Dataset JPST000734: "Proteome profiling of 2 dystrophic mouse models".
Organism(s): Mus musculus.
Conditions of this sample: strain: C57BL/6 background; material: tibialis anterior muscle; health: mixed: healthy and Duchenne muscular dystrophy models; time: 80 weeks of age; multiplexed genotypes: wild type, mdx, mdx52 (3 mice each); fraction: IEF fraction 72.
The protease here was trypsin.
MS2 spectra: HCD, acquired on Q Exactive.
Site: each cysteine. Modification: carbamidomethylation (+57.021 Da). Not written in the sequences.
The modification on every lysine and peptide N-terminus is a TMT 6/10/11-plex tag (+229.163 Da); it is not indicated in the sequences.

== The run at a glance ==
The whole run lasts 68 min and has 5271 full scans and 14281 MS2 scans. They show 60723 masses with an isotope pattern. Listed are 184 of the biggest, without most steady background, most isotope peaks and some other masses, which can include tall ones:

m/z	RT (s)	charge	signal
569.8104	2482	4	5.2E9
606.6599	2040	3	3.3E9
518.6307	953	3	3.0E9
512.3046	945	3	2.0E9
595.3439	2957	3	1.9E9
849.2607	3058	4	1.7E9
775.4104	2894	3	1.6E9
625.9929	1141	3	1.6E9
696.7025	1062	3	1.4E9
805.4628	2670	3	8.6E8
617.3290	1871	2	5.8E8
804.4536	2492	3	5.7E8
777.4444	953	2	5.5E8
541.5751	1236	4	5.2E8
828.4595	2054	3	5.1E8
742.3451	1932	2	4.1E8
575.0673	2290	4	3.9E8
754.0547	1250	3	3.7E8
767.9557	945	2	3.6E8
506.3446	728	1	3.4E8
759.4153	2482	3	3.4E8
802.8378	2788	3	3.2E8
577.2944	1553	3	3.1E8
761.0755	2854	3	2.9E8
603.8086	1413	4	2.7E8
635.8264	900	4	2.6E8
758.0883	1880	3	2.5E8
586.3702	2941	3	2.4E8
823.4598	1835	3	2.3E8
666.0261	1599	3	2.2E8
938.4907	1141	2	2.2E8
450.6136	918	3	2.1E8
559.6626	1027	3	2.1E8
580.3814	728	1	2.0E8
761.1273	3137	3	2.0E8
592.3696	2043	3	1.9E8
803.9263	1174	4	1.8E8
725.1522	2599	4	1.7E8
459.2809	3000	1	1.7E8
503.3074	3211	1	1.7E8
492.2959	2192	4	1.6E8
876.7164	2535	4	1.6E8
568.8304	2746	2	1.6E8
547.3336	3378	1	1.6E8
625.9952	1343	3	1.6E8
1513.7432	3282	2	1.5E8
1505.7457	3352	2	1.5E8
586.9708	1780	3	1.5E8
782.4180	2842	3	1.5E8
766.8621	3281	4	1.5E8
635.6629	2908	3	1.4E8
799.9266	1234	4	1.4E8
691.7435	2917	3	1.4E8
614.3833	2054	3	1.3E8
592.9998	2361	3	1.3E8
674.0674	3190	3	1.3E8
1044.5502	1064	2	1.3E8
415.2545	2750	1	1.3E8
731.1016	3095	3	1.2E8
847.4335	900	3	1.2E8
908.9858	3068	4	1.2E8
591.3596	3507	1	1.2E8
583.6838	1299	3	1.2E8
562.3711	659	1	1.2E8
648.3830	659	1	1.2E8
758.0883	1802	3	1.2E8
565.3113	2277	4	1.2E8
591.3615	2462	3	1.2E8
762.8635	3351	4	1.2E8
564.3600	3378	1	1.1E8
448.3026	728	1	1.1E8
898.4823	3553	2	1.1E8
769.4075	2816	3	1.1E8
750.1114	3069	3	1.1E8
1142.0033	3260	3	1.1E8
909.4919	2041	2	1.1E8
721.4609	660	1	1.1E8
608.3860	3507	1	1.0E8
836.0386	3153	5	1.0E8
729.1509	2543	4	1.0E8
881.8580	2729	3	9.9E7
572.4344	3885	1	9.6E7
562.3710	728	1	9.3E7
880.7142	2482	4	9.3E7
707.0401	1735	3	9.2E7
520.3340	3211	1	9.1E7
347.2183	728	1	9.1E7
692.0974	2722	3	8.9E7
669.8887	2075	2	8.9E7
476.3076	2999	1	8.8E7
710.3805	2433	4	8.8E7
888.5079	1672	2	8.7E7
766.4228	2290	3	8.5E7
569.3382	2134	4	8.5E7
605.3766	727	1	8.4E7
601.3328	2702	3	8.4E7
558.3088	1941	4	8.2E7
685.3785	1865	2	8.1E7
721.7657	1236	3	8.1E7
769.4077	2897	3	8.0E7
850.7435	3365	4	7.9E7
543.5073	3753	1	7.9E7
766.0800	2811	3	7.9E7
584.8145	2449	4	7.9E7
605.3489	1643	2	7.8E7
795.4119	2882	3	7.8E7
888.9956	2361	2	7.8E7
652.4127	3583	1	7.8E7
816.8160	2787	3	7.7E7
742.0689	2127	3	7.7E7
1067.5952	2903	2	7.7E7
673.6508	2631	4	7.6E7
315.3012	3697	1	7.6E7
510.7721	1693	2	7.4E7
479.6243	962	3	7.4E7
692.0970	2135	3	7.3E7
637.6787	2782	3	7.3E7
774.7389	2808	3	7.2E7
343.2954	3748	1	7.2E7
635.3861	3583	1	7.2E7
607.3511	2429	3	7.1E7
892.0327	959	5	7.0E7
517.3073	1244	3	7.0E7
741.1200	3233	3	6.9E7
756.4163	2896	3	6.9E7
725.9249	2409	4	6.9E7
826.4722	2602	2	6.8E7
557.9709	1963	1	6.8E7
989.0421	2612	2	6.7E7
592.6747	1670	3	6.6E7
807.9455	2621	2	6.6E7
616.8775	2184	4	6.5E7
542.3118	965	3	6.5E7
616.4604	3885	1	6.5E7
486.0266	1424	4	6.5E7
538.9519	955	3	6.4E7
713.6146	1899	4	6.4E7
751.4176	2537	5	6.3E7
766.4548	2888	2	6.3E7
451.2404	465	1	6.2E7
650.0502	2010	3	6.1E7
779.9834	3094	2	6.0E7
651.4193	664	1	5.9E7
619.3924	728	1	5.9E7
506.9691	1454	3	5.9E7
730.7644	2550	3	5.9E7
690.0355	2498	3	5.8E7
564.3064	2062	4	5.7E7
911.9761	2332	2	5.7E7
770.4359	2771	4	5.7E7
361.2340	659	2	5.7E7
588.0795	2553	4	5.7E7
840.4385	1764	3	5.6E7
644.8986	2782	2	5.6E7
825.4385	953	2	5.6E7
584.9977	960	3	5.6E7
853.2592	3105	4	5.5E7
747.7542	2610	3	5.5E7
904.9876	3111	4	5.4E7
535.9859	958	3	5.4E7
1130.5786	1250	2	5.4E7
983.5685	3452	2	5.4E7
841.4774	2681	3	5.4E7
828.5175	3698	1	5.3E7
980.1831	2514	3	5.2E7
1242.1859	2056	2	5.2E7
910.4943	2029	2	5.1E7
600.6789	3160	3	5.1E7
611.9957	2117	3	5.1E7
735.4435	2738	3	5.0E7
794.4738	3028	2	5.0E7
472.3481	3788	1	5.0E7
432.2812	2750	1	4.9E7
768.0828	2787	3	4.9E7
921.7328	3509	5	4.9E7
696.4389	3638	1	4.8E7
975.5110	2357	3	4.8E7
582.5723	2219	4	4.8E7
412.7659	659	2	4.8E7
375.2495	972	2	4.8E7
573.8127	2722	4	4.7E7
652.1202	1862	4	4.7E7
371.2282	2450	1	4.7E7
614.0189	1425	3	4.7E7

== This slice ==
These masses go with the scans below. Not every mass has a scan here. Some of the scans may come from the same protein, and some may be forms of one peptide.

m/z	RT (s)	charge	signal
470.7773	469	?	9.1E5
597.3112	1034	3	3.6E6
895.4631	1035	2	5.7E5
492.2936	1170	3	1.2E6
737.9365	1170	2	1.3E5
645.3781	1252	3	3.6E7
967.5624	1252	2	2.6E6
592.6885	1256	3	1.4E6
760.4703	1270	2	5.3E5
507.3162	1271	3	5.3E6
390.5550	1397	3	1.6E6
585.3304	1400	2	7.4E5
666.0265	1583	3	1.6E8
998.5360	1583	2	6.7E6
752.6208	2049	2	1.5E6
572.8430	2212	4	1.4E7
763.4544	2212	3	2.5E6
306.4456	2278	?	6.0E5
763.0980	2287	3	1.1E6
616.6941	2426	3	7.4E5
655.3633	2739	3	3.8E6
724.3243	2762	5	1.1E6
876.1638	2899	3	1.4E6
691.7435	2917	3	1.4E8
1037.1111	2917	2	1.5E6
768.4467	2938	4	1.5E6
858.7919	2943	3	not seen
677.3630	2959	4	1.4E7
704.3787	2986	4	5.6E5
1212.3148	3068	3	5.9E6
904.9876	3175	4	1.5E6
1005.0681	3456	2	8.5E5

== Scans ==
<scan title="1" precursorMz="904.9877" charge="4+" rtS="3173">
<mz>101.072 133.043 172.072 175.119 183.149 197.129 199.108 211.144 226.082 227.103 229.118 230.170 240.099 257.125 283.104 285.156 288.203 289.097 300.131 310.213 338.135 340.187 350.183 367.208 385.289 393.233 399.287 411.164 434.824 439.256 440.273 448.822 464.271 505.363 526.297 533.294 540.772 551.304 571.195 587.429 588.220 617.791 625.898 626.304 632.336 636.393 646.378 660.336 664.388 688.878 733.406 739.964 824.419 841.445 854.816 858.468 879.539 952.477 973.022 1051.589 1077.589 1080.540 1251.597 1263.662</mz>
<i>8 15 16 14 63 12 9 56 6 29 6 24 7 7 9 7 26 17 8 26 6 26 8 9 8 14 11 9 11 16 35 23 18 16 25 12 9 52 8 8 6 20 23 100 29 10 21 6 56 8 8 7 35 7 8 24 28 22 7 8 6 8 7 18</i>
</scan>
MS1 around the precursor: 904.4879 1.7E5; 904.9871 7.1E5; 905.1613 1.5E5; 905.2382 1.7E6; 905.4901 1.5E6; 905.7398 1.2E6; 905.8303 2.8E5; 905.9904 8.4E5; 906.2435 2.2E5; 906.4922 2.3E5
Peptide: YASICQQNGIVPIVEPEILPDGDHD(-h2o)LKR
Conf.: very likely, 85%
Protein: Fructose-bisphosphate aldolase A (Aldoa, P05064) (or a close relative)
Peak labels: 101.072: Imm-Q, 133.043: Imm-C(cam), 175.119: y1, 230.170: intact tag, 285.156: internal NGI, 300.131: internal QNG, 310.213: internal IVP, 340.187: internal PEI, 393.233: b1, 439.256: internal PIVE, 440.273: y5++, 464.271: b2, 526.297: y7++, 533.294: b3-H2O, 551.304: b3, 632.336: y9++, 636.393: a4, 646.378: b4-H2O, 664.388: b4, 688.878: y10++, 824.419: b5, 858.468: y13++, 879.539: y5, 952.477: b6, 1051.589: y7, 1077.589: y17++, 1080.540: b7, 1251.597: b9, 1263.662: y9

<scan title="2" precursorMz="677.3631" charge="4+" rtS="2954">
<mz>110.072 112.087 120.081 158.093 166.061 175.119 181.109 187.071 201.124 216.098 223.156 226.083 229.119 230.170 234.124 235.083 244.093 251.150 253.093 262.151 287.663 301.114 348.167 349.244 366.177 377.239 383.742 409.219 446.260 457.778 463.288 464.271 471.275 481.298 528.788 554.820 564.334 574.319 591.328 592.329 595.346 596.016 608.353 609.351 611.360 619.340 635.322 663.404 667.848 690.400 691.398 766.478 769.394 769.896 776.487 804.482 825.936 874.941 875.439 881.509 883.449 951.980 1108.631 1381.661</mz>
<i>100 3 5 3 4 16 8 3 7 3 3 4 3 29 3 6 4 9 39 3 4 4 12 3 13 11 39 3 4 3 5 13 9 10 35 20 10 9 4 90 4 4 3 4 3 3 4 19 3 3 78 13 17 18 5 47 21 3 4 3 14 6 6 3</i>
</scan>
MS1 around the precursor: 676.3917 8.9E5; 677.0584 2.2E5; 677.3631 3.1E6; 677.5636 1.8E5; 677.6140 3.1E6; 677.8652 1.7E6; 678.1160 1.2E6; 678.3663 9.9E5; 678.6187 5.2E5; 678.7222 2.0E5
Peptide: FSQVLHDIGENEGGIDKFSR
Conf.: near certain, 99%
Protein: 1,4-alpha-glucan-branching enzyme (Gbe1, Q9D6Y9)
Peak labels: 110.072: Imm-H, 112.087: Imm-R-NH3, 120.081: Imm-F, 158.093: y1-NH3, 175.119: y1, 187.071: internal GE, 201.124: internal DI-CO, 216.098: internal SQ, 223.156: internal LH-CO, 226.083: internal EN-H2O, 229.119: internal DI, 230.170: intact tag, 244.093: internal EN, 251.150: internal LH, 253.093: internal HD, 262.151: y2, 301.114: internal GEN, 349.244: a1, 366.177: internal LHD, 377.239: b1, 383.742: y4++, 409.219: y3, 446.260: b2-H2O, 464.271: b2, 471.275: b6++, 528.788: b7++, 554.820: y8++, 564.334: a3, 574.319: b3-H2O, 592.329: b3, 619.340: y9++, 663.404: a4, 667.848: y10-NH3++, 691.398: b4, 766.478: y4, 769.394: y12++, 769.896: y12++ M+1, 776.487: a5, 804.482: b5, 825.936: y13++, 874.941: y14-NH3++, 875.439: y14-NH3++ M+1, 881.509: y5, 883.449: y14++, 951.980: y15++, 1108.631: y8

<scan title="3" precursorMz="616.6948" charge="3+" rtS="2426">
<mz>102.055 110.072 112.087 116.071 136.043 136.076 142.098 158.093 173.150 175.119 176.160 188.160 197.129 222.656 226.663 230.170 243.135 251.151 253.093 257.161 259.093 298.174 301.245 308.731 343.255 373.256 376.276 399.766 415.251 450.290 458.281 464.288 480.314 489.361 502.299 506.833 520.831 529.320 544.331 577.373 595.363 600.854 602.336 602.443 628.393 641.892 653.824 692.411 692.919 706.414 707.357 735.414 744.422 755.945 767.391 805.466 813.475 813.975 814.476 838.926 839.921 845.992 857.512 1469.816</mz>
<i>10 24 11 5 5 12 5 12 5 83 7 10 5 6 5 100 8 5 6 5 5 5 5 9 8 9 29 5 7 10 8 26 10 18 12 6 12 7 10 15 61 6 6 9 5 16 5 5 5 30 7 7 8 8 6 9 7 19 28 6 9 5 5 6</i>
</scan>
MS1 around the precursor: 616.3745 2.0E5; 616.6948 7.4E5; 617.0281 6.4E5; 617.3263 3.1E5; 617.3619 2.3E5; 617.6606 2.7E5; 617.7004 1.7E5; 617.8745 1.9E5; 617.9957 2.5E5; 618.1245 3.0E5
Peptide: M(ox)KQEILEEVVR
Conf.: near certain, 99%
Protein: Ena/VASP-like protein (Evl, P70429)
Peak labels: 102.055: Imm-E, 112.087: Imm-R-NH3, 158.093: y1-NH3, 175.119: y1, 230.170: intact tag, 257.161: y2-NH3, 373.256: y3, 502.299: y4, 595.363: precursor-CH4SO+++, 600.854: b6-NH3++, 744.422: y6, 857.512: y7

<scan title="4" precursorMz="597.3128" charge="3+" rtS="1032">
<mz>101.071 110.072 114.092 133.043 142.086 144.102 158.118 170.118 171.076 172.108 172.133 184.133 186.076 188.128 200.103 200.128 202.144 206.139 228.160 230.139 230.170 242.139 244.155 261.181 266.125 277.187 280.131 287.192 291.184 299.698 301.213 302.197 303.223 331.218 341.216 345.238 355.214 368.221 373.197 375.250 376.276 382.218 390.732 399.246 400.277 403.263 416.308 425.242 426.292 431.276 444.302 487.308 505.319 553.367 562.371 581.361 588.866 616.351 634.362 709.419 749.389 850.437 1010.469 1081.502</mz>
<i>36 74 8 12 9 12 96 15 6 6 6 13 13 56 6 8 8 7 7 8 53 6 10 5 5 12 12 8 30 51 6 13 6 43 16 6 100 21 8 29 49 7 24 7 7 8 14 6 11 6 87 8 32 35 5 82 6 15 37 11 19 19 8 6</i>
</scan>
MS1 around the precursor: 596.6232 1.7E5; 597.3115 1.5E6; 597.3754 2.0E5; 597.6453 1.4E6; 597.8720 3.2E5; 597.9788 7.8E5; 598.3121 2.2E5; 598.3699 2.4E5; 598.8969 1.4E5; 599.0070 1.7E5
Peptide: TLHQACTDEEK
Conf.: near certain, 99%
Protein: Dynein axonemal assembly factor 5 (Dnaaf5, B9EJR8)
Peak labels: 101.071: Imm-Q, 110.072: Imm-H, 133.043: Imm-C(cam), 172.108: internal QA-CO, 200.103: internal QA, 230.170: intact tag, 244.155: y2-H2O++, 266.125: internal HQ, 291.184: b3++, 303.223: a1, 331.218: b1, 355.214: b4++, 376.276: y1, 382.218: b5-NH3++, 390.732: b5++, 416.308: a2, 426.292: b2-H2O, 444.302: b2, 487.308: y2-H2O, 505.319: y2, 553.367: a3, 581.361: b3, 616.351: y3-H2O, 634.362: y3, 709.419: b4, 749.389: y4, 850.437: y5, 1010.469: y6, 1081.502: y7

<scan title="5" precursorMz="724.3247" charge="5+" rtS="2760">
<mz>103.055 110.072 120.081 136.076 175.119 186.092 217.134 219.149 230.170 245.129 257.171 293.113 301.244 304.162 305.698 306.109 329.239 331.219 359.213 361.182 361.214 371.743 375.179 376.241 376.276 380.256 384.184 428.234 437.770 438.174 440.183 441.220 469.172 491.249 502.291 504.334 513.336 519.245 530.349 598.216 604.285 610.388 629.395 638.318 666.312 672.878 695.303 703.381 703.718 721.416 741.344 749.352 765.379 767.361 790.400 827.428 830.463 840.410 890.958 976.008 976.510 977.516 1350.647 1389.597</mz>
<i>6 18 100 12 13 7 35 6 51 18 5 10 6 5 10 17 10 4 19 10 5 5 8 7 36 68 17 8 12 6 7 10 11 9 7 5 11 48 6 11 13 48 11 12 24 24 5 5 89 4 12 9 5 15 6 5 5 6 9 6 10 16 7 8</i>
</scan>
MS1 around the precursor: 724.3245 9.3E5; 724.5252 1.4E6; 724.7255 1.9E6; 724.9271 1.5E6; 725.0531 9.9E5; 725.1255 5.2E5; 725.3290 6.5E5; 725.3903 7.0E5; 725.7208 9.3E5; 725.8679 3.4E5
Peptide: ECFTPFVNGSFFEHDGQPYCEVHYHER
Conf.: very likely, 90%
Protein: Paxillin (Pxn, Q8VI36)
Peak labels: 110.072: Imm-H, 120.081: Imm-F, 136.076: Imm-Y, 175.119: y1, 230.170: intact tag, 304.162: y2, 331.219: a1, 359.213: b1, 438.174: internal HDGQ, 441.220: y3, 491.249: a2, 519.245: b2, 604.285: y4, 638.318: a3, 666.312: b3, 695.303: y10++, 741.344: y5, 749.352: b4-H2O, 767.361: b4, 840.410: y6, 1350.647: b10-H2O, 1389.597: y10

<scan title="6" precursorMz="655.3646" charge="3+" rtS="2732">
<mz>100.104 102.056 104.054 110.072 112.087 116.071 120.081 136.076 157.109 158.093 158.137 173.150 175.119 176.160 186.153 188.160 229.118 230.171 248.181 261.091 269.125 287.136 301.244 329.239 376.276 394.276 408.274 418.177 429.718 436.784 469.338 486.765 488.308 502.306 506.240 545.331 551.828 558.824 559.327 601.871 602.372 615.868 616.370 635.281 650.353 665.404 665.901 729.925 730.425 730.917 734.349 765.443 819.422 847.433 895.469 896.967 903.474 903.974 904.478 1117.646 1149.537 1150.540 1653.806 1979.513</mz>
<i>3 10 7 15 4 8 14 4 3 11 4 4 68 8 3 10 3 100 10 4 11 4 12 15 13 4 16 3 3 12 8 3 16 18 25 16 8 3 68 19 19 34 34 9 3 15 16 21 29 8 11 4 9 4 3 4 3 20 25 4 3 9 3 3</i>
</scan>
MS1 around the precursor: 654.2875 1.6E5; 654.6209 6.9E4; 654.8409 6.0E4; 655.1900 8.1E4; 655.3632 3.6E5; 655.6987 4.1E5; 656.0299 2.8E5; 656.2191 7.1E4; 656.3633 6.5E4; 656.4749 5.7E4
Peptide: VKEGMNIVEAMER
Conf.: near certain, 99%
Protein: Peptidyl-prolyl cis-trans isomerase A (Ppia, P17742)
Peak labels: 102.056: Imm-E, 104.054: Imm-M, 112.087: Imm-R-NH3, 157.109: y1-H2O, 158.093: y1-NH3, 175.119: y1, 229.118: internal VE, 230.171: intact tag, 261.091: internal ME, 287.136: y2-NH3, 301.244: a1, 329.239: b1, 408.274: b3++, 418.177: y3-NH3, 436.784: b4++, 502.306: b5++, 506.240: y4, 559.327: b6++, 615.868: b7++, 616.370: b7++ M+1, 635.281: y5, 665.404: b8++, 665.901: b8++ M+1, 729.925: b9++, 730.425: b9++ M+1, 734.349: y6, 765.443: b10++, 847.433: y7, 1117.646: b6, 1149.537: y10

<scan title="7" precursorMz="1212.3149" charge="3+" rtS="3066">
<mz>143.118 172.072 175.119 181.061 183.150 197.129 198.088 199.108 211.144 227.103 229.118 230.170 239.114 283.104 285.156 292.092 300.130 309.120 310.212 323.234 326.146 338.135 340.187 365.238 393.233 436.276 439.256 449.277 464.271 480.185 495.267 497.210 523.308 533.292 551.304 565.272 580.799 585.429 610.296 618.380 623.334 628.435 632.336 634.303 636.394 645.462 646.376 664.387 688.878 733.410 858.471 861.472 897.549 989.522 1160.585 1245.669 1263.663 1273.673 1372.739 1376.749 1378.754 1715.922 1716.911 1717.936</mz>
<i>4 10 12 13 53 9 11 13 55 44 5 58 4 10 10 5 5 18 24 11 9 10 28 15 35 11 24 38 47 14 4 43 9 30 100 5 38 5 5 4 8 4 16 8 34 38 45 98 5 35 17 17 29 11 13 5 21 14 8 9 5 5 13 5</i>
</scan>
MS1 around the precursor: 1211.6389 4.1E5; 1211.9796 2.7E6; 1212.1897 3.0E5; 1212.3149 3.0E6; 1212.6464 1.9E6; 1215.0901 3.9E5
Against scan 1, the neutral mass is about 18.00 Da heavier. Recurring here: that scan's b1, b2, b3, b4 and y1. Shifted by that mass, divided by the ion's charge: that scan's y5 to 897.549, y5++ to 449.277.
Peptide: YASICQQNGIVPIVEPEILPDGDHDLKR
Conf.: very likely, 90%
Protein: Fructose-bisphosphate aldolase A (Aldoa, P05064) (or a close relative)
Peak labels: 172.072: internal NG, 175.119: y1, 183.150: internal PI-CO, 197.129: internal VP, 199.108: internal EP-CO, 211.144: internal PI, 227.103: internal EP, 229.118: internal VE, 230.170: intact tag, 285.156: internal NGI, 300.130: internal QNG, 310.212: internal IVP, 323.234: y3++, 340.187: internal PEI, 365.238: a1, 393.233: b1, 436.276: a2, 439.256: internal PIVE, 449.277: y5++, 464.271: b2, 523.308: a3, 533.292: b3-H2O, 551.304: b3, 628.435: y3-NH3, 632.336: y9-H2O++, 636.394: a4, 645.462: y3, 646.376: b4-H2O, 664.387: b4, 688.878: y10-H2O++, 858.471: y13-H2O++, 897.549: y5, 1263.663: y9-H2O, 1376.749: y10-H2O, 1715.922: y13-H2O, 1716.911: y13-NH3

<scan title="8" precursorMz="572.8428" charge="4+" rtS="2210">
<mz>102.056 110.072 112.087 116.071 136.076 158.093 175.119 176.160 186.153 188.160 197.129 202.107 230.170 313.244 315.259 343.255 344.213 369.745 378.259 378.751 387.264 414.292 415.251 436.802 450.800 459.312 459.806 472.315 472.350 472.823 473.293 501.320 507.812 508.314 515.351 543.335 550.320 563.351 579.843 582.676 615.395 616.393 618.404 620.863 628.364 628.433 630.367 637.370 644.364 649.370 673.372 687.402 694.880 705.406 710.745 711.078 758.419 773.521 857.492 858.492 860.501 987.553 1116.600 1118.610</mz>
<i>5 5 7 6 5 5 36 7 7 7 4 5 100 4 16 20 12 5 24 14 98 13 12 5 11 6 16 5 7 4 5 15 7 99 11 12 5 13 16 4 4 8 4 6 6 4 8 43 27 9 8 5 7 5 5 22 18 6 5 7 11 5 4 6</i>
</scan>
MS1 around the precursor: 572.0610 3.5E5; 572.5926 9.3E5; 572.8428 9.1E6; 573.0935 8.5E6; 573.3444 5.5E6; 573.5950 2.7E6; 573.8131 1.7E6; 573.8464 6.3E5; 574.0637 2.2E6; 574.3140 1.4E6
Peptide: IAEKDEEIEQLKR
Conf.: near certain, 99%
Protein: Myosin-3 (Myh3, P13541)
Peak labels: 102.056: Imm-E, 112.087: Imm-R-NH3, 158.093: y1-NH3, 175.119: y1, 230.170: intact tag, 315.259: a1, 343.255: b1, 378.751: y4-NH3++, 387.264: y4++, 414.292: b2, 450.800: b4++, 473.293: internal KD, 508.314: b5++, 515.351: y2-NH3, 543.335: b3, 582.676: y10+++, 628.364: y8-H2O++, 628.433: y3-NH3, 637.370: y8++, 649.370: y12+++, 673.372: internal AEKD, 694.880: y9++, 758.419: b9++, 773.521: y4

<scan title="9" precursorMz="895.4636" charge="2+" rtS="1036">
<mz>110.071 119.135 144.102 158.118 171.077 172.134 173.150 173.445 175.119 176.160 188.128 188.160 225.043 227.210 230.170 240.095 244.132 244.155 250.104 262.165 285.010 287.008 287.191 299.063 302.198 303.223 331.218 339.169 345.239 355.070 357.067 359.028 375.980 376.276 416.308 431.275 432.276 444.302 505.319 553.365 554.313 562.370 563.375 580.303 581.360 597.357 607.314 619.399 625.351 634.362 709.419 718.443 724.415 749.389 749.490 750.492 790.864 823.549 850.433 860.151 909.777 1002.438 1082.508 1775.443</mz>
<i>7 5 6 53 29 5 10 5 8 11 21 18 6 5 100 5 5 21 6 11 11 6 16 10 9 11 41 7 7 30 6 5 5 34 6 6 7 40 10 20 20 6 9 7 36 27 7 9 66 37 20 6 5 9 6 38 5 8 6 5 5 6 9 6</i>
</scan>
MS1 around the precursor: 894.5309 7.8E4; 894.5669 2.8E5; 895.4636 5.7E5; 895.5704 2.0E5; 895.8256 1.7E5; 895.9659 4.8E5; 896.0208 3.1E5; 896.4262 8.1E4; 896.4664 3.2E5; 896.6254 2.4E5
The same neutral mass as scan 4, at another charge and at about the same time. Recurring here: scan 4's b2, b3, b4, y1, y2, y3, y4 and y5.
Peptide: TLHQACTDEEK
Conf.: near certain, 99%
Protein: Dynein axonemal assembly factor 5 (Dnaaf5, B9EJR8)
Peak labels: 110.071: Imm-H, 230.170: intact tag, 303.223: a1, 331.218: b1, 376.276: y1, 416.308: a2, 444.302: b2, 505.319: y2, 553.365: a3, 581.360: b3, 634.362: y3, 709.419: b4, 749.389: y4, 850.433: y5

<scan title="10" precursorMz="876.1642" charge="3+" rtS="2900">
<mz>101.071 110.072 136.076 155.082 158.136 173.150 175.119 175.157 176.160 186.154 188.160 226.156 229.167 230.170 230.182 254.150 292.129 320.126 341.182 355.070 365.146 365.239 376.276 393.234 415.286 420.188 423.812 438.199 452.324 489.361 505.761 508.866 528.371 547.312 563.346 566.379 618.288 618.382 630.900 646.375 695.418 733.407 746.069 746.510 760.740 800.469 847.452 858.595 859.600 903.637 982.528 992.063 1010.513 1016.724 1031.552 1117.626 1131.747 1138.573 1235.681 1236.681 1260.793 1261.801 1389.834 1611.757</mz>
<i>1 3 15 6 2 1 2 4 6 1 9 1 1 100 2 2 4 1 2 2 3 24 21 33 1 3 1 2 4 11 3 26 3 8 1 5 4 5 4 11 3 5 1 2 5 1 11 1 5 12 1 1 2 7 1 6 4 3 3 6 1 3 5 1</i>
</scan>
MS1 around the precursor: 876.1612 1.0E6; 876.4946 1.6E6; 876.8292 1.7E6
Peptide: YPGVSNYQVEEDIGKLK
Conf.: near certain, 99%
Protein: NEDD8-activating enzyme E1 regulatory subunit (Nae1, Q8VBW6)
Peak labels: 101.071: Imm-Q, 136.076: Imm-Y, 155.082: internal PG, 230.170: intact tag, 254.150: internal PGV, 292.129: internal YQ, 341.182: internal PGVS, 365.146: internal SNY, 365.239: a1, 376.276: y1, 393.234: b1, 415.286: internal GK, 423.812: y3++, 452.324: y4++, 489.361: y2, 508.866: y5++, 528.371: internal IGK, 547.312: b3, 566.379: y6++, 618.288: internal PGVSNY, 618.382: a4, 630.900: y7++, 646.375: b4, 695.418: y8++, 733.407: b5, 800.469: y10-NH3++, 847.452: b6, 903.637: y4, 1010.513: b7, 1016.724: y5, 1117.626: y16++, 1131.747: y6, 1138.573: b8, 1260.793: y7, 1389.834: y8

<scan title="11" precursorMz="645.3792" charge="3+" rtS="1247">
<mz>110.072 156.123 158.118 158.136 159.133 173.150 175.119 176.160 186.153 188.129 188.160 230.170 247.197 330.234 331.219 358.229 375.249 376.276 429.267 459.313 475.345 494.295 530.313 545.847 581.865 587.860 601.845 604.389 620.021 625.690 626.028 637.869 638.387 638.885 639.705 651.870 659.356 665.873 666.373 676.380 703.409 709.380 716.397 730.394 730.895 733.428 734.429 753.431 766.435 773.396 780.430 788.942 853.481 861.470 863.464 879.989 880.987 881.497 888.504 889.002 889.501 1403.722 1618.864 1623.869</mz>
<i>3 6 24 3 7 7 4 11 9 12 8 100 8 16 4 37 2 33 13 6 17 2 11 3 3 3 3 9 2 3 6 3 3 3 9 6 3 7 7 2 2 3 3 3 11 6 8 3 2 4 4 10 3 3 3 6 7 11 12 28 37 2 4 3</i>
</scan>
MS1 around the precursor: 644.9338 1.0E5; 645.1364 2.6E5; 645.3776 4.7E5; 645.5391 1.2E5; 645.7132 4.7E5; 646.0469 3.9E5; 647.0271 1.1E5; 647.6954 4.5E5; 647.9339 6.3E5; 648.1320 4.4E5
Peptide: QATENAKEEVK
Conf.: near certain, 99%
Protein: Elongation factor 1-gamma (Eef1g, Q9D8N0)
Peak labels: 230.170: intact tag, 330.234: a1, 358.229: b1, 376.276: y1, 429.267: b2, 475.345: y2, 530.313: b3, 545.847: y5++, 604.389: y3, 638.387: y7++, 638.885: y7++ M+1, 639.705: precursor-NH3+++, 659.356: b4, 665.873: b8++, 666.373: b8++ M+1, 716.397: y4-NH3, 730.394: b9++, 733.428: y4, 753.431: y9++, 773.396: b5, 780.430: y10-NH3++

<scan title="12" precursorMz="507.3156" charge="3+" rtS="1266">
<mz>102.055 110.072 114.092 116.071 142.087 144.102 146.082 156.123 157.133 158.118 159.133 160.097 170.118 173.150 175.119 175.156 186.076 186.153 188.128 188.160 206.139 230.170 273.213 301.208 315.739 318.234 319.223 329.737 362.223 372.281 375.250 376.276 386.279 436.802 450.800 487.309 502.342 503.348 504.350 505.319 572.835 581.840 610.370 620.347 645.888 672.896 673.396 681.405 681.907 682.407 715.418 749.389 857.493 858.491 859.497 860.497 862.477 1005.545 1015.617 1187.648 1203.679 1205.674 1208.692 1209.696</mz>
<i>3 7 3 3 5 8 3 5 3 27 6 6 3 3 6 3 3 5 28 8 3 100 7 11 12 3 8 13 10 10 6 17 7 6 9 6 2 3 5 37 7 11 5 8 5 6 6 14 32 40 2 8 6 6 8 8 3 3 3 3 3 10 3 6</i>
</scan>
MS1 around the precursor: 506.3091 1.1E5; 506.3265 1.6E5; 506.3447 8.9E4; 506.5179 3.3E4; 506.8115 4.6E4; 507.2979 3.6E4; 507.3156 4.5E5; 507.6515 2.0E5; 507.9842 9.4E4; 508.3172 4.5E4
Peptide: AKIEDEK
Conf.: near certain, 99%
Protein: Nucleosome assembly protein 1-like 1 (Nap1l1, P28656)
Peak labels: 102.055: Imm-E, 230.170: intact tag, 273.213: a1, 301.208: b1, 329.737: b2++, 376.276: y1, 386.279: b3++, 450.800: b4++, 487.309: y2-H2O, 505.319: y2, 572.835: b6++, 610.370: y6++, 620.347: y3, 715.418: internal KIED, 749.389: y4, 862.477: y5, 1015.617: b5

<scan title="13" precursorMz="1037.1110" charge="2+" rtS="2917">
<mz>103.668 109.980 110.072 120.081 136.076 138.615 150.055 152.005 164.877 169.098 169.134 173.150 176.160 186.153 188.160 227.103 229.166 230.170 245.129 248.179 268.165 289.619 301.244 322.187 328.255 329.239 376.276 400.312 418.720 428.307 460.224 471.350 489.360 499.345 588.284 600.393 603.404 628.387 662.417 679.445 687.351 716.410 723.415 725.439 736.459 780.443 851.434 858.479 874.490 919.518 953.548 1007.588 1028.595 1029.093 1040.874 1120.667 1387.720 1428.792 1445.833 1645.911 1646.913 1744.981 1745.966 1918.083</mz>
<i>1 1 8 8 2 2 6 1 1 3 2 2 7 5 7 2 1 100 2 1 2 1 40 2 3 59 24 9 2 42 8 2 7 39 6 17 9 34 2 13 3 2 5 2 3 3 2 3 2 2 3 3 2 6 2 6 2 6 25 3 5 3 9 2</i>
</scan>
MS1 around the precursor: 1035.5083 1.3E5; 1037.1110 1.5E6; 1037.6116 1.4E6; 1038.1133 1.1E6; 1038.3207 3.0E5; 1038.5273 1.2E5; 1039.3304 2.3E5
Peptide: VVAEPVELAQEFRK
Conf.: near certain, 99%
Protein: NADH dehydrogenase [ubiquinone] iron-sulfur protein 3, mitochondrial (Ndufs3, Q9DCT2)
Peak labels: 120.081: Imm-F, 227.103: internal EP, 230.170: intact tag, 301.244: a1, 329.239: b1, 376.276: y1, 400.312: a2, 428.307: b2, 471.350: a3, 499.345: b3, 600.393: a4, 628.387: b4, 662.417: y3-NH3, 679.445: y3, 723.415: y10++, 725.439: b5, 919.518: y5-NH3, 953.548: b7, 1007.588: y6, 1028.595: precursor-NH3++, 1029.093: precursor-NH3++ M+1, 1120.667: y7, 1445.833: y10, 1645.911: y12, 1646.913: y12 M+1, 1744.981: y13

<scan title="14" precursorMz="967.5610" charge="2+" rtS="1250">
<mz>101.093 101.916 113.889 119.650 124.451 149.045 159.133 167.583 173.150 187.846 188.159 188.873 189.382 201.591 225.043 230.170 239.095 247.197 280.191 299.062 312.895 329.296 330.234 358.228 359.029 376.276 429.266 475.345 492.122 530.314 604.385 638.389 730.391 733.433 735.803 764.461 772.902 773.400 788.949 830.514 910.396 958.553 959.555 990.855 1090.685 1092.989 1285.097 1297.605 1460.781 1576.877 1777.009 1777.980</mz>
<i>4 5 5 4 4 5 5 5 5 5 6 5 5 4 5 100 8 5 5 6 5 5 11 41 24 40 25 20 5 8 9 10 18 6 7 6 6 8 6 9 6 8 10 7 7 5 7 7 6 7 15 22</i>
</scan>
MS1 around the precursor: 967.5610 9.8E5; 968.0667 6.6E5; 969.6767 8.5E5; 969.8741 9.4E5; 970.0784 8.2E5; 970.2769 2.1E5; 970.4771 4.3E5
Same neutral mass as scan 11, in a different charge state and at about the same time. Recurring here: scan 11's b3, b5, b9++, y1, y2, y3, y4 and y7++.
Peptide: QATENAKEEVK
Conf.: near certain, 99%
Protein: Elongation factor 1-gamma (Eef1g, Q9D8N0)
Peak labels: 230.170: intact tag, 330.234: a1, 358.228: b1, 376.276: y1, 429.266: b2, 475.345: y2, 530.314: b3, 604.385: y3, 638.389: y7++, 730.391: b9++, 733.433: y4, 773.400: b5, 788.949: y10++, 958.553: precursor-H2O++, 1090.685: y5, 1576.877: y10

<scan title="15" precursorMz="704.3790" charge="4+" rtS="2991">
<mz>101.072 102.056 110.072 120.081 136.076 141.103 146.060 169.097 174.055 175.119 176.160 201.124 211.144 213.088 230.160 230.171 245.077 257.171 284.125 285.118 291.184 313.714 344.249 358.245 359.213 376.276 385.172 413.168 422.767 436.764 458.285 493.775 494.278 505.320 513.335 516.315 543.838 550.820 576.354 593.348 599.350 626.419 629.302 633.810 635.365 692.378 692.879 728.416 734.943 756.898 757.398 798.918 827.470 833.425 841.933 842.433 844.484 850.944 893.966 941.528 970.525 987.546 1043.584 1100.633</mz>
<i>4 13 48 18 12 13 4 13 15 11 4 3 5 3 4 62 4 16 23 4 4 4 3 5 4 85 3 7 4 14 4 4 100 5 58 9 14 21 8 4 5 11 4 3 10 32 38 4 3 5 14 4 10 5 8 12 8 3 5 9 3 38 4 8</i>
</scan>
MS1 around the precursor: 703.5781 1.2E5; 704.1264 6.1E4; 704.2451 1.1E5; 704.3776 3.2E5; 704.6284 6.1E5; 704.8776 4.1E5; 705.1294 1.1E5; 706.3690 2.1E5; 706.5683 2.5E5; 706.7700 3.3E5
Peptide: RFPLEDIPADETSAAQW(diox)LHK
Conf.: very likely, 90%
Protein: 1-acyl-sn-glycerol-3-phosphate acyltransferase gamma (Agpat3, Q9D517)
Peak labels: 101.072: Imm-Q, 102.056: Imm-E, 110.072: Imm-H, 120.081: Imm-F, 141.103: internal PA-CO, 169.097: internal PA, 211.144: internal PL, 230.171: intact tag, 245.077: internal ED, 257.171: y2++, 284.125: internal PAD, 313.714: y3++, 376.276: y1, 413.168: internal PADE, 436.764: b5++, 494.278: b6++, 513.335: y2, 516.315: b2-NH3, 550.820: b7++, 599.350: b8++, 626.419: y3, 692.378: b10++, 692.879: b10++ M+1, 756.898: b11++, 827.470: y4-NH3, 841.933: b13-H2O++, 842.433: b13-NH3++, 844.484: y4, 850.944: b13++, 970.525: b6-NH3, 987.546: b6, 1043.584: y6, 1100.633: b7

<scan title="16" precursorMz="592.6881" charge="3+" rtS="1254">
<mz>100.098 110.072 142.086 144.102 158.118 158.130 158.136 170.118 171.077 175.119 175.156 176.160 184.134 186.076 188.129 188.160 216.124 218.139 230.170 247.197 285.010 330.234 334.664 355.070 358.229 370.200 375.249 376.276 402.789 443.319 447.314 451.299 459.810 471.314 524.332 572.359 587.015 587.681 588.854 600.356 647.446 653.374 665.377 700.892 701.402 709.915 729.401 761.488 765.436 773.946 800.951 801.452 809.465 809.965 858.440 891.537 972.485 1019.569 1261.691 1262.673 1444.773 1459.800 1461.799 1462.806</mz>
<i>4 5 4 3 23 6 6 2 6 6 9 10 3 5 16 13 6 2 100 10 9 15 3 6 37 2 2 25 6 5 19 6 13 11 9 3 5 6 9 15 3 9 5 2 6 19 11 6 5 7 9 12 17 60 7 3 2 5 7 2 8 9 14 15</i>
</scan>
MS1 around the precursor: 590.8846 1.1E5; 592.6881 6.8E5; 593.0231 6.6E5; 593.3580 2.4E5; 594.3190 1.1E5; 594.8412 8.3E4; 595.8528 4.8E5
Peptide: QLEEENKAK
Conf.: near certain, 99%
Protein: Myosin-3 (Myh3, P13541)
Peak labels: 230.170: intact tag, 330.234: a1, 358.229: b1, 376.276: y1, 402.789: y3++, 443.319: a2, 447.314: y2, 451.299: y4-NH3++, 459.810: y4++, 471.314: b2, 524.332: y5++, 572.359: a3, 587.015: precursor-NH3+++, 588.854: y6++, 600.356: b3, 653.374: y7++, 665.377: b7++, 700.892: b8++, 701.402: y8-NH3++, 709.915: y8++, 729.401: b4, 858.440: b5, 972.485: b6

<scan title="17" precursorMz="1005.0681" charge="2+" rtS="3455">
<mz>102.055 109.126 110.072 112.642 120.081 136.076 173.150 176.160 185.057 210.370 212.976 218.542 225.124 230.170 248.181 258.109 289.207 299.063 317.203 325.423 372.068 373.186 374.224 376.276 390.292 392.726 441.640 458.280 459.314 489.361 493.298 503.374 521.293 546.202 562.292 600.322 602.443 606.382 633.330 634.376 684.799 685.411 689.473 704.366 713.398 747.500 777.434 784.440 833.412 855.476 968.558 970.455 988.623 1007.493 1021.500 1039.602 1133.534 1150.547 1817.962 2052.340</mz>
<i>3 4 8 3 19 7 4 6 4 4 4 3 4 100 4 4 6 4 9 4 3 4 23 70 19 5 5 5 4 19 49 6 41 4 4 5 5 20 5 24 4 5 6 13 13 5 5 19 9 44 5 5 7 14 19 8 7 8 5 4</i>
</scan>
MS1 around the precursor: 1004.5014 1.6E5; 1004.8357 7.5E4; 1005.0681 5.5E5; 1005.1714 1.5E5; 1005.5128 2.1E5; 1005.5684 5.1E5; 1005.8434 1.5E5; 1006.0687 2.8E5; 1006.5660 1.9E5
Peptide: SGFIE(me)EDELGSILK
Conf.: very likely, 85%
Protein: Parvalbumin alpha (Pvalb, P32848)
Peak labels: 102.055: Imm-E, 120.081: Imm-F, 230.170: intact tag, 289.207: a1, 317.203: b1, 374.224: b2, 376.276: y1, 489.361: y2, 493.298: a3, 521.293: b3, 602.443: y3, 606.382: a4, 634.376: b4, 689.473: y4, 777.434: b5, 988.623: y7, 1021.500: b7, 1150.547: b8

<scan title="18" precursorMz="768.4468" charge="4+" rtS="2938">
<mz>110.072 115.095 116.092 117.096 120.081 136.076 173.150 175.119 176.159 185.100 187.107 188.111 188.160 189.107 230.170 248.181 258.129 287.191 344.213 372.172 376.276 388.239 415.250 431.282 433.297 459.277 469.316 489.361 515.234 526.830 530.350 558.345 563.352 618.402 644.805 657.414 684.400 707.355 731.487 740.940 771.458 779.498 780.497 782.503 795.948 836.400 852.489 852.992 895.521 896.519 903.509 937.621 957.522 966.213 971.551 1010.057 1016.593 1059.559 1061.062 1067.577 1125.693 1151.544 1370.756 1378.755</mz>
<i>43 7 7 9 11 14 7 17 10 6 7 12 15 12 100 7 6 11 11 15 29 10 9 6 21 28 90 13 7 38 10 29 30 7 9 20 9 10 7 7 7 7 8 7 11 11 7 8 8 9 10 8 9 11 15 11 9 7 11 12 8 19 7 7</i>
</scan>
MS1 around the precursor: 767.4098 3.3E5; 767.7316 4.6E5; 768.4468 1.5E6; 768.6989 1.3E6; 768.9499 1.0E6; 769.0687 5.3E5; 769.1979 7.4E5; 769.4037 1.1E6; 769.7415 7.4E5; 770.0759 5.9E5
Peptide: GTAVVNGEFKELSLDDFKGK
Conf.: near certain, 99%
Protein: Thioredoxin-dependent peroxide reductase, mitochondrial (Prdx3, P20108)
Peak labels: 120.081: Imm-F, 230.170: intact tag, 287.191: b1, 376.276: y1, 388.239: b2, 431.282: a3, 433.297: y2, 459.277: b3, 469.316: y4++, 526.830: y5++, 530.350: a4, 558.345: b4, 657.414: b5, 684.400: y8++, 740.940: y9++, 771.458: b6, 795.948: b11++, 852.489: b12++, 852.992: b12++ M+1, 937.621: y4, 957.522: b8, 1010.057: b15++, 1067.577: b16++

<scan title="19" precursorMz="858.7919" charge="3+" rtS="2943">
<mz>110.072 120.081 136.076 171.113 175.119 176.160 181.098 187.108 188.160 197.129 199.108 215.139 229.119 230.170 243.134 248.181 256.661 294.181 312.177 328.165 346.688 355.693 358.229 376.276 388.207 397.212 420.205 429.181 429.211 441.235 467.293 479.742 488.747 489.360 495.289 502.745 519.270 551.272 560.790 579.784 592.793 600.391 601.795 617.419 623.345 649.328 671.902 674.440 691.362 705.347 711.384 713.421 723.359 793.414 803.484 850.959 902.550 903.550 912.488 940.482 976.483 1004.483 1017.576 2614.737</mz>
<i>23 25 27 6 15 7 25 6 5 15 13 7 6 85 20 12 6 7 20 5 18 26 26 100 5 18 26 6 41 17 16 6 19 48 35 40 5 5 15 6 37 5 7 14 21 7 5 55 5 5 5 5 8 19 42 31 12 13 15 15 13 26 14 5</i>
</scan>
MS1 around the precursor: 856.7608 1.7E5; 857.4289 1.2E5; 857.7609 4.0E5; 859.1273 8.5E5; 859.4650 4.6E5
Peptide: QHQSM(ox)FPTLEIDVEGQLK
Conf.: near certain, 99%
Protein: Adenylosuccinate synthetase isozyme 1 (Adss1, P28650)
Peak labels: 110.072: Imm-H, 120.081: Imm-F, 171.113: internal PT-CO, 181.098: internal PT-H2O, 197.129: internal TL-H2O, 199.108: internal PT, 215.139: internal TL, 229.119: internal ID, 230.170: intact tag, 243.134: internal LE, 312.177: b3++, 346.688: b4-H2O++, 355.693: b4++, 358.229: b1, 376.276: y1, 420.205: b5-H2O++, 429.211: b5++, 441.235: internal PTLE, 467.293: a2, 489.360: y2, 495.289: b2, 502.745: b6++, 551.272: b7++, 592.793: b8-H2O++, 600.391: y3-NH3, 601.795: b8++, 617.419: y3, 623.345: b3, 649.328: b9-H2O++, 674.440: y4, 793.414: b5-CH4SO, 803.484: y5, 902.550: y6, 903.550: y6 M+1, 940.482: b6-CH4SO, 976.483: a6, 1004.483: b6, 1017.576: y7

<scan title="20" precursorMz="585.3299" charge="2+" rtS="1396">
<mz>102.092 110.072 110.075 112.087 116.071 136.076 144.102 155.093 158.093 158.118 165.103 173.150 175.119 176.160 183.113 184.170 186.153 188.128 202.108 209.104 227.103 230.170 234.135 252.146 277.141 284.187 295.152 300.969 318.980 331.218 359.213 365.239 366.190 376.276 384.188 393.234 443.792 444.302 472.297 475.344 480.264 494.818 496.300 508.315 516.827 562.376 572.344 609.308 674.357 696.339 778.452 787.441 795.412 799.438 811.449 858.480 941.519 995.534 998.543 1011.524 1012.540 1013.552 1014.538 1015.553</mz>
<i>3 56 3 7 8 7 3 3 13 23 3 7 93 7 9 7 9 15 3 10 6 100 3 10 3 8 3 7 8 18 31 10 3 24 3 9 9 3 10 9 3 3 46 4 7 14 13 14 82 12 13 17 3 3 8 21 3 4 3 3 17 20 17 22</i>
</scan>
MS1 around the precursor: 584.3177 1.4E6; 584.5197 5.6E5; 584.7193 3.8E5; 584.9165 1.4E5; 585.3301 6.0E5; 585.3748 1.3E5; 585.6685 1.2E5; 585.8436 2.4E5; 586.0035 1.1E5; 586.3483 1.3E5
Peptide: ELSDIAHR
Conf.: near certain, 98%
Protein: Fructose-bisphosphate aldolase A (Aldoa, P05064)
Peak labels: 110.072: Imm-H, 112.087: Imm-R-NH3, 158.093: y1-NH3, 175.119: y1, 209.104: internal AH, 230.170: intact tag, 295.152: y2-NH3, 331.218: a1, 359.213: b1, 366.190: y3-NH3, 444.302: a2, 472.297: b2, 496.300: y4, 674.357: b4, 787.441: b5, 811.449: y7, 858.480: b6, 995.534: b7

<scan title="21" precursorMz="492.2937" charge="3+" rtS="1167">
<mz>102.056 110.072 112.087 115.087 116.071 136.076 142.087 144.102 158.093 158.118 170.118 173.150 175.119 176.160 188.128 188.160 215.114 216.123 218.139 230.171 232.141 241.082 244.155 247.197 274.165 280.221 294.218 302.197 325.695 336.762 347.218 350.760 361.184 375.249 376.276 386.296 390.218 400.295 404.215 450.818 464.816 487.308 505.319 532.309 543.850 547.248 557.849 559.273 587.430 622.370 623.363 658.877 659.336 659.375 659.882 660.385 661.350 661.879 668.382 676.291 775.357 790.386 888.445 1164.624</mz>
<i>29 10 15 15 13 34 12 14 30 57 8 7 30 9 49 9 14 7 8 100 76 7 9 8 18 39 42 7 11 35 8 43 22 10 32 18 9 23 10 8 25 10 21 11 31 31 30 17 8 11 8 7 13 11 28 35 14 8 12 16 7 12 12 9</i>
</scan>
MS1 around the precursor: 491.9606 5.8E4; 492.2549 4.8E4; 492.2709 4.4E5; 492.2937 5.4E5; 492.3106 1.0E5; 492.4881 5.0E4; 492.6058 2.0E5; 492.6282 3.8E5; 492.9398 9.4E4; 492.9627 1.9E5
Peptide: KLVEGEEGR
Conf.: near certain, 99%
Peak labels: 102.056: Imm-E, 112.087: Imm-R-NH3, 158.093: y1-NH3, 175.119: y1, 215.114: y2-NH3, 230.171: intact tag, 232.141: y2, 294.218: b1++, 350.760: b2++, 361.184: y3, 400.295: b3++, 464.816: b4++, 547.248: y5, 557.849: b6++, 587.430: b1, 622.370: b7++, 676.291: y6, 775.357: y7, 888.445: y8

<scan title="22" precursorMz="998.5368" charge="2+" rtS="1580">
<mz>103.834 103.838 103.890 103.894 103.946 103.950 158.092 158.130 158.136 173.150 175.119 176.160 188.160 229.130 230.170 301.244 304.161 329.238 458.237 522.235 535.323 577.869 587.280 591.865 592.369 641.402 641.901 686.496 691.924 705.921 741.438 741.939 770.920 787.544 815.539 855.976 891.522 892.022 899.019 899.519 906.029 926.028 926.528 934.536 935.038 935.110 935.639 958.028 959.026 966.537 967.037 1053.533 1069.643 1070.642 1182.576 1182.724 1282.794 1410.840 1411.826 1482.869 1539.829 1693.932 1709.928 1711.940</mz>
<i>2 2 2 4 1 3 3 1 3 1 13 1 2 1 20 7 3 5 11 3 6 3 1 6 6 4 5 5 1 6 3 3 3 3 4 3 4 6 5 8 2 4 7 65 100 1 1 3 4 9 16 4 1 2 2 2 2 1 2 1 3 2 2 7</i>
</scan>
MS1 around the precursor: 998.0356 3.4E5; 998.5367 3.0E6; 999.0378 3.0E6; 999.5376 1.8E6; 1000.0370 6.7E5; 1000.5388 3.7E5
Peptide: VKEGM(ox)NIVEAM(ox)ER
Conf.: very likely, 90%
Protein: Peptidyl-prolyl cis-trans isomerase A (Ppia, P17742)
Peak labels: 158.092: y1-NH3, 175.119: y1, 230.170: intact tag, 301.244: a1, 304.161: y2, 329.238: b1, 458.237: y4-CH4SO, 522.235: y4, 587.280: y5-CH4SO, 686.496: b2, 787.544: a3, 815.539: b3, 966.537: precursor-CH4SO++, 967.037: precursor-CH4SO++ M+1, 1069.643: b6-CH4SO, 1182.724: b7-CH4SO, 1410.840: b9-CH4SO

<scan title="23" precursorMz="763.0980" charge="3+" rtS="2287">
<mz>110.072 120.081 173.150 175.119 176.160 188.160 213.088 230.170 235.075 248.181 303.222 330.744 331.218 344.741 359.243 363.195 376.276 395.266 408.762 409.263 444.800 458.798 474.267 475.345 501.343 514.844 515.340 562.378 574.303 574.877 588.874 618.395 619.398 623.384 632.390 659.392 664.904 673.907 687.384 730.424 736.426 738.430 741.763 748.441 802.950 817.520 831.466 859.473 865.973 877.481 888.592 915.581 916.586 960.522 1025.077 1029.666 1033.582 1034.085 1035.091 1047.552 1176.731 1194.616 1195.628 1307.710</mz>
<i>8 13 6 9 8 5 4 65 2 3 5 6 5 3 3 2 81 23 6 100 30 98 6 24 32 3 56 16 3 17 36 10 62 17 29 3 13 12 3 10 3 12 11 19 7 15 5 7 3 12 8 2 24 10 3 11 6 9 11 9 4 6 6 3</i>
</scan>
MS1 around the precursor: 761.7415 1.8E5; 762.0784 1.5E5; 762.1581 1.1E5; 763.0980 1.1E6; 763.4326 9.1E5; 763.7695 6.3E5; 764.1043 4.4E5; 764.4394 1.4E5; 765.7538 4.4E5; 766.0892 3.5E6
Peptide: TKEVIFSM(ox)EEGSVK
Conf.: near certain, 99%
Protein: Echinoderm microtubule-associated protein-like 2 (Eml2, Q7TNG5)
Peak labels: 120.081: Imm-F, 230.170: intact tag, 235.075: internal SM(ox), 303.222: a1, 331.218: b1, 344.741: b2++, 376.276: y1, 409.263: b3++, 458.798: b4++, 475.345: y2, 515.340: b5++, 562.378: y3, 588.874: b6++, 619.398: y4, 623.384: b7-H2O++, 632.390: b7++, 730.424: y5-H2O, 741.763: precursor-CH4SO+++, 748.441: y5, 817.520: b3, 859.473: y6-H2O, 877.481: y6, 888.592: a4, 916.586: b4, 960.522: y7-CH4SO, 1029.666: b5, 1047.552: y8-CH4SO, 1176.731: b6, 1194.616: y9-CH4SO, 1195.628: y9-CH4SO M+1, 1307.710: y10-CH4SO

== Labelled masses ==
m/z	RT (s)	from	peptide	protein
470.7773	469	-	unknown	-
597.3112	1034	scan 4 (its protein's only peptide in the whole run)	TLHQACTDEEK	Dnaaf5 (rests on one peptide)
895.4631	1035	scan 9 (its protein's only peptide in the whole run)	TLHQACTDEEK	Dnaaf5 (rests on one peptide)
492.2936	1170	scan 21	KLVEGEEGR	-
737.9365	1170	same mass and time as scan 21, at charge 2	KLVEGEEGR	-
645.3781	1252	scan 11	QATENAKEEVK	Eef1g
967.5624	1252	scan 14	QATENAKEEVK	Eef1g
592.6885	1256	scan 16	QLEEENKAK	Myh3
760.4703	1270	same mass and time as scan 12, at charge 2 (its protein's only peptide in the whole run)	AKIEDEK	Nap1l1 (rests on one peptide)
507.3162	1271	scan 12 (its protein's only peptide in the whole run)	AKIEDEK	Nap1l1 (rests on one peptide)
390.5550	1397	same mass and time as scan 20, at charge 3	ELSDIAHR	Aldoa
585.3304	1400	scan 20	ELSDIAHR	Aldoa
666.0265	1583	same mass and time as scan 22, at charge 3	VKEGM(ox)NIVEAM(ox)ER	Ppia
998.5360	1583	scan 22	VKEGM(ox)NIVEAM(ox)ER	Ppia
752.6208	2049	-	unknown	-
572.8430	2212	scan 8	IAEKDEEIEQLKR	Myh3
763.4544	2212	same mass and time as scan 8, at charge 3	IAEKDEEIEQLKR	Myh3
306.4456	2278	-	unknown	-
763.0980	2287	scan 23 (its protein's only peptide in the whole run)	TKEVIFSM(ox)EEGSVK	Eml2 (rests on one peptide)
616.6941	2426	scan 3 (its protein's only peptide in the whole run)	M(ox)KQEILEEVVR	Evl (rests on one peptide)
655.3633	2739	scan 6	VKEGMNIVEAMER	Ppia
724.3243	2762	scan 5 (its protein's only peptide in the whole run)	ECFTPFVNGSFFEHDGQPYCEVHYHER	Pxn (rests on one peptide)
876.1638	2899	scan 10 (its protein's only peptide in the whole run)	YPGVSNYQVEEDIGKLK	Nae1 (rests on one peptide)
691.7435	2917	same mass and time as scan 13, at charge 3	VVAEPVELAQEFRK	Ndufs3
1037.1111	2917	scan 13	VVAEPVELAQEFRK	Ndufs3
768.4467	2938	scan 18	GTAVVNGEFKELSLDDFKGK	Prdx3
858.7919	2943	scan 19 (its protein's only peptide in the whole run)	QHQSM(ox)FPTLEIDVEGQLK	Adss1 (rests on one peptide)
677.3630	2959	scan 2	FSQVLHDIGENEGGIDKFSR	Gbe1
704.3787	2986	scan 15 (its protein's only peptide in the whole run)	RFPLEDIPADETSAAQW(diox)LHK	Agpat3 (rests on one peptide)
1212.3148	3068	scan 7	YASICQQNGIVPIVEPEILPDGDHDLKR	Aldoa (or a close relative)
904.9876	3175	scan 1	YASICQQNGIVPIVEPEILPDGDHD(-h2o)LKR	Aldoa (or a close relative)
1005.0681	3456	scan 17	SGFIE(me)EDELGSILK	Pvalb

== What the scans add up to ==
- Scans 1, 7 and 20: 2 peptides of Fructose-bisphosphate aldolase A (Aldoa, P05064). These scans cover residues 15-22 and 174-201 of its 364 residues. 1 of the peptides could also come from a close relative.
- Scans 8 and 16: 2 peptides of Myosin-3 (Myh3, P13541). These scans cover residues 1319-1327 and 1577-1589 of its 1940 residues.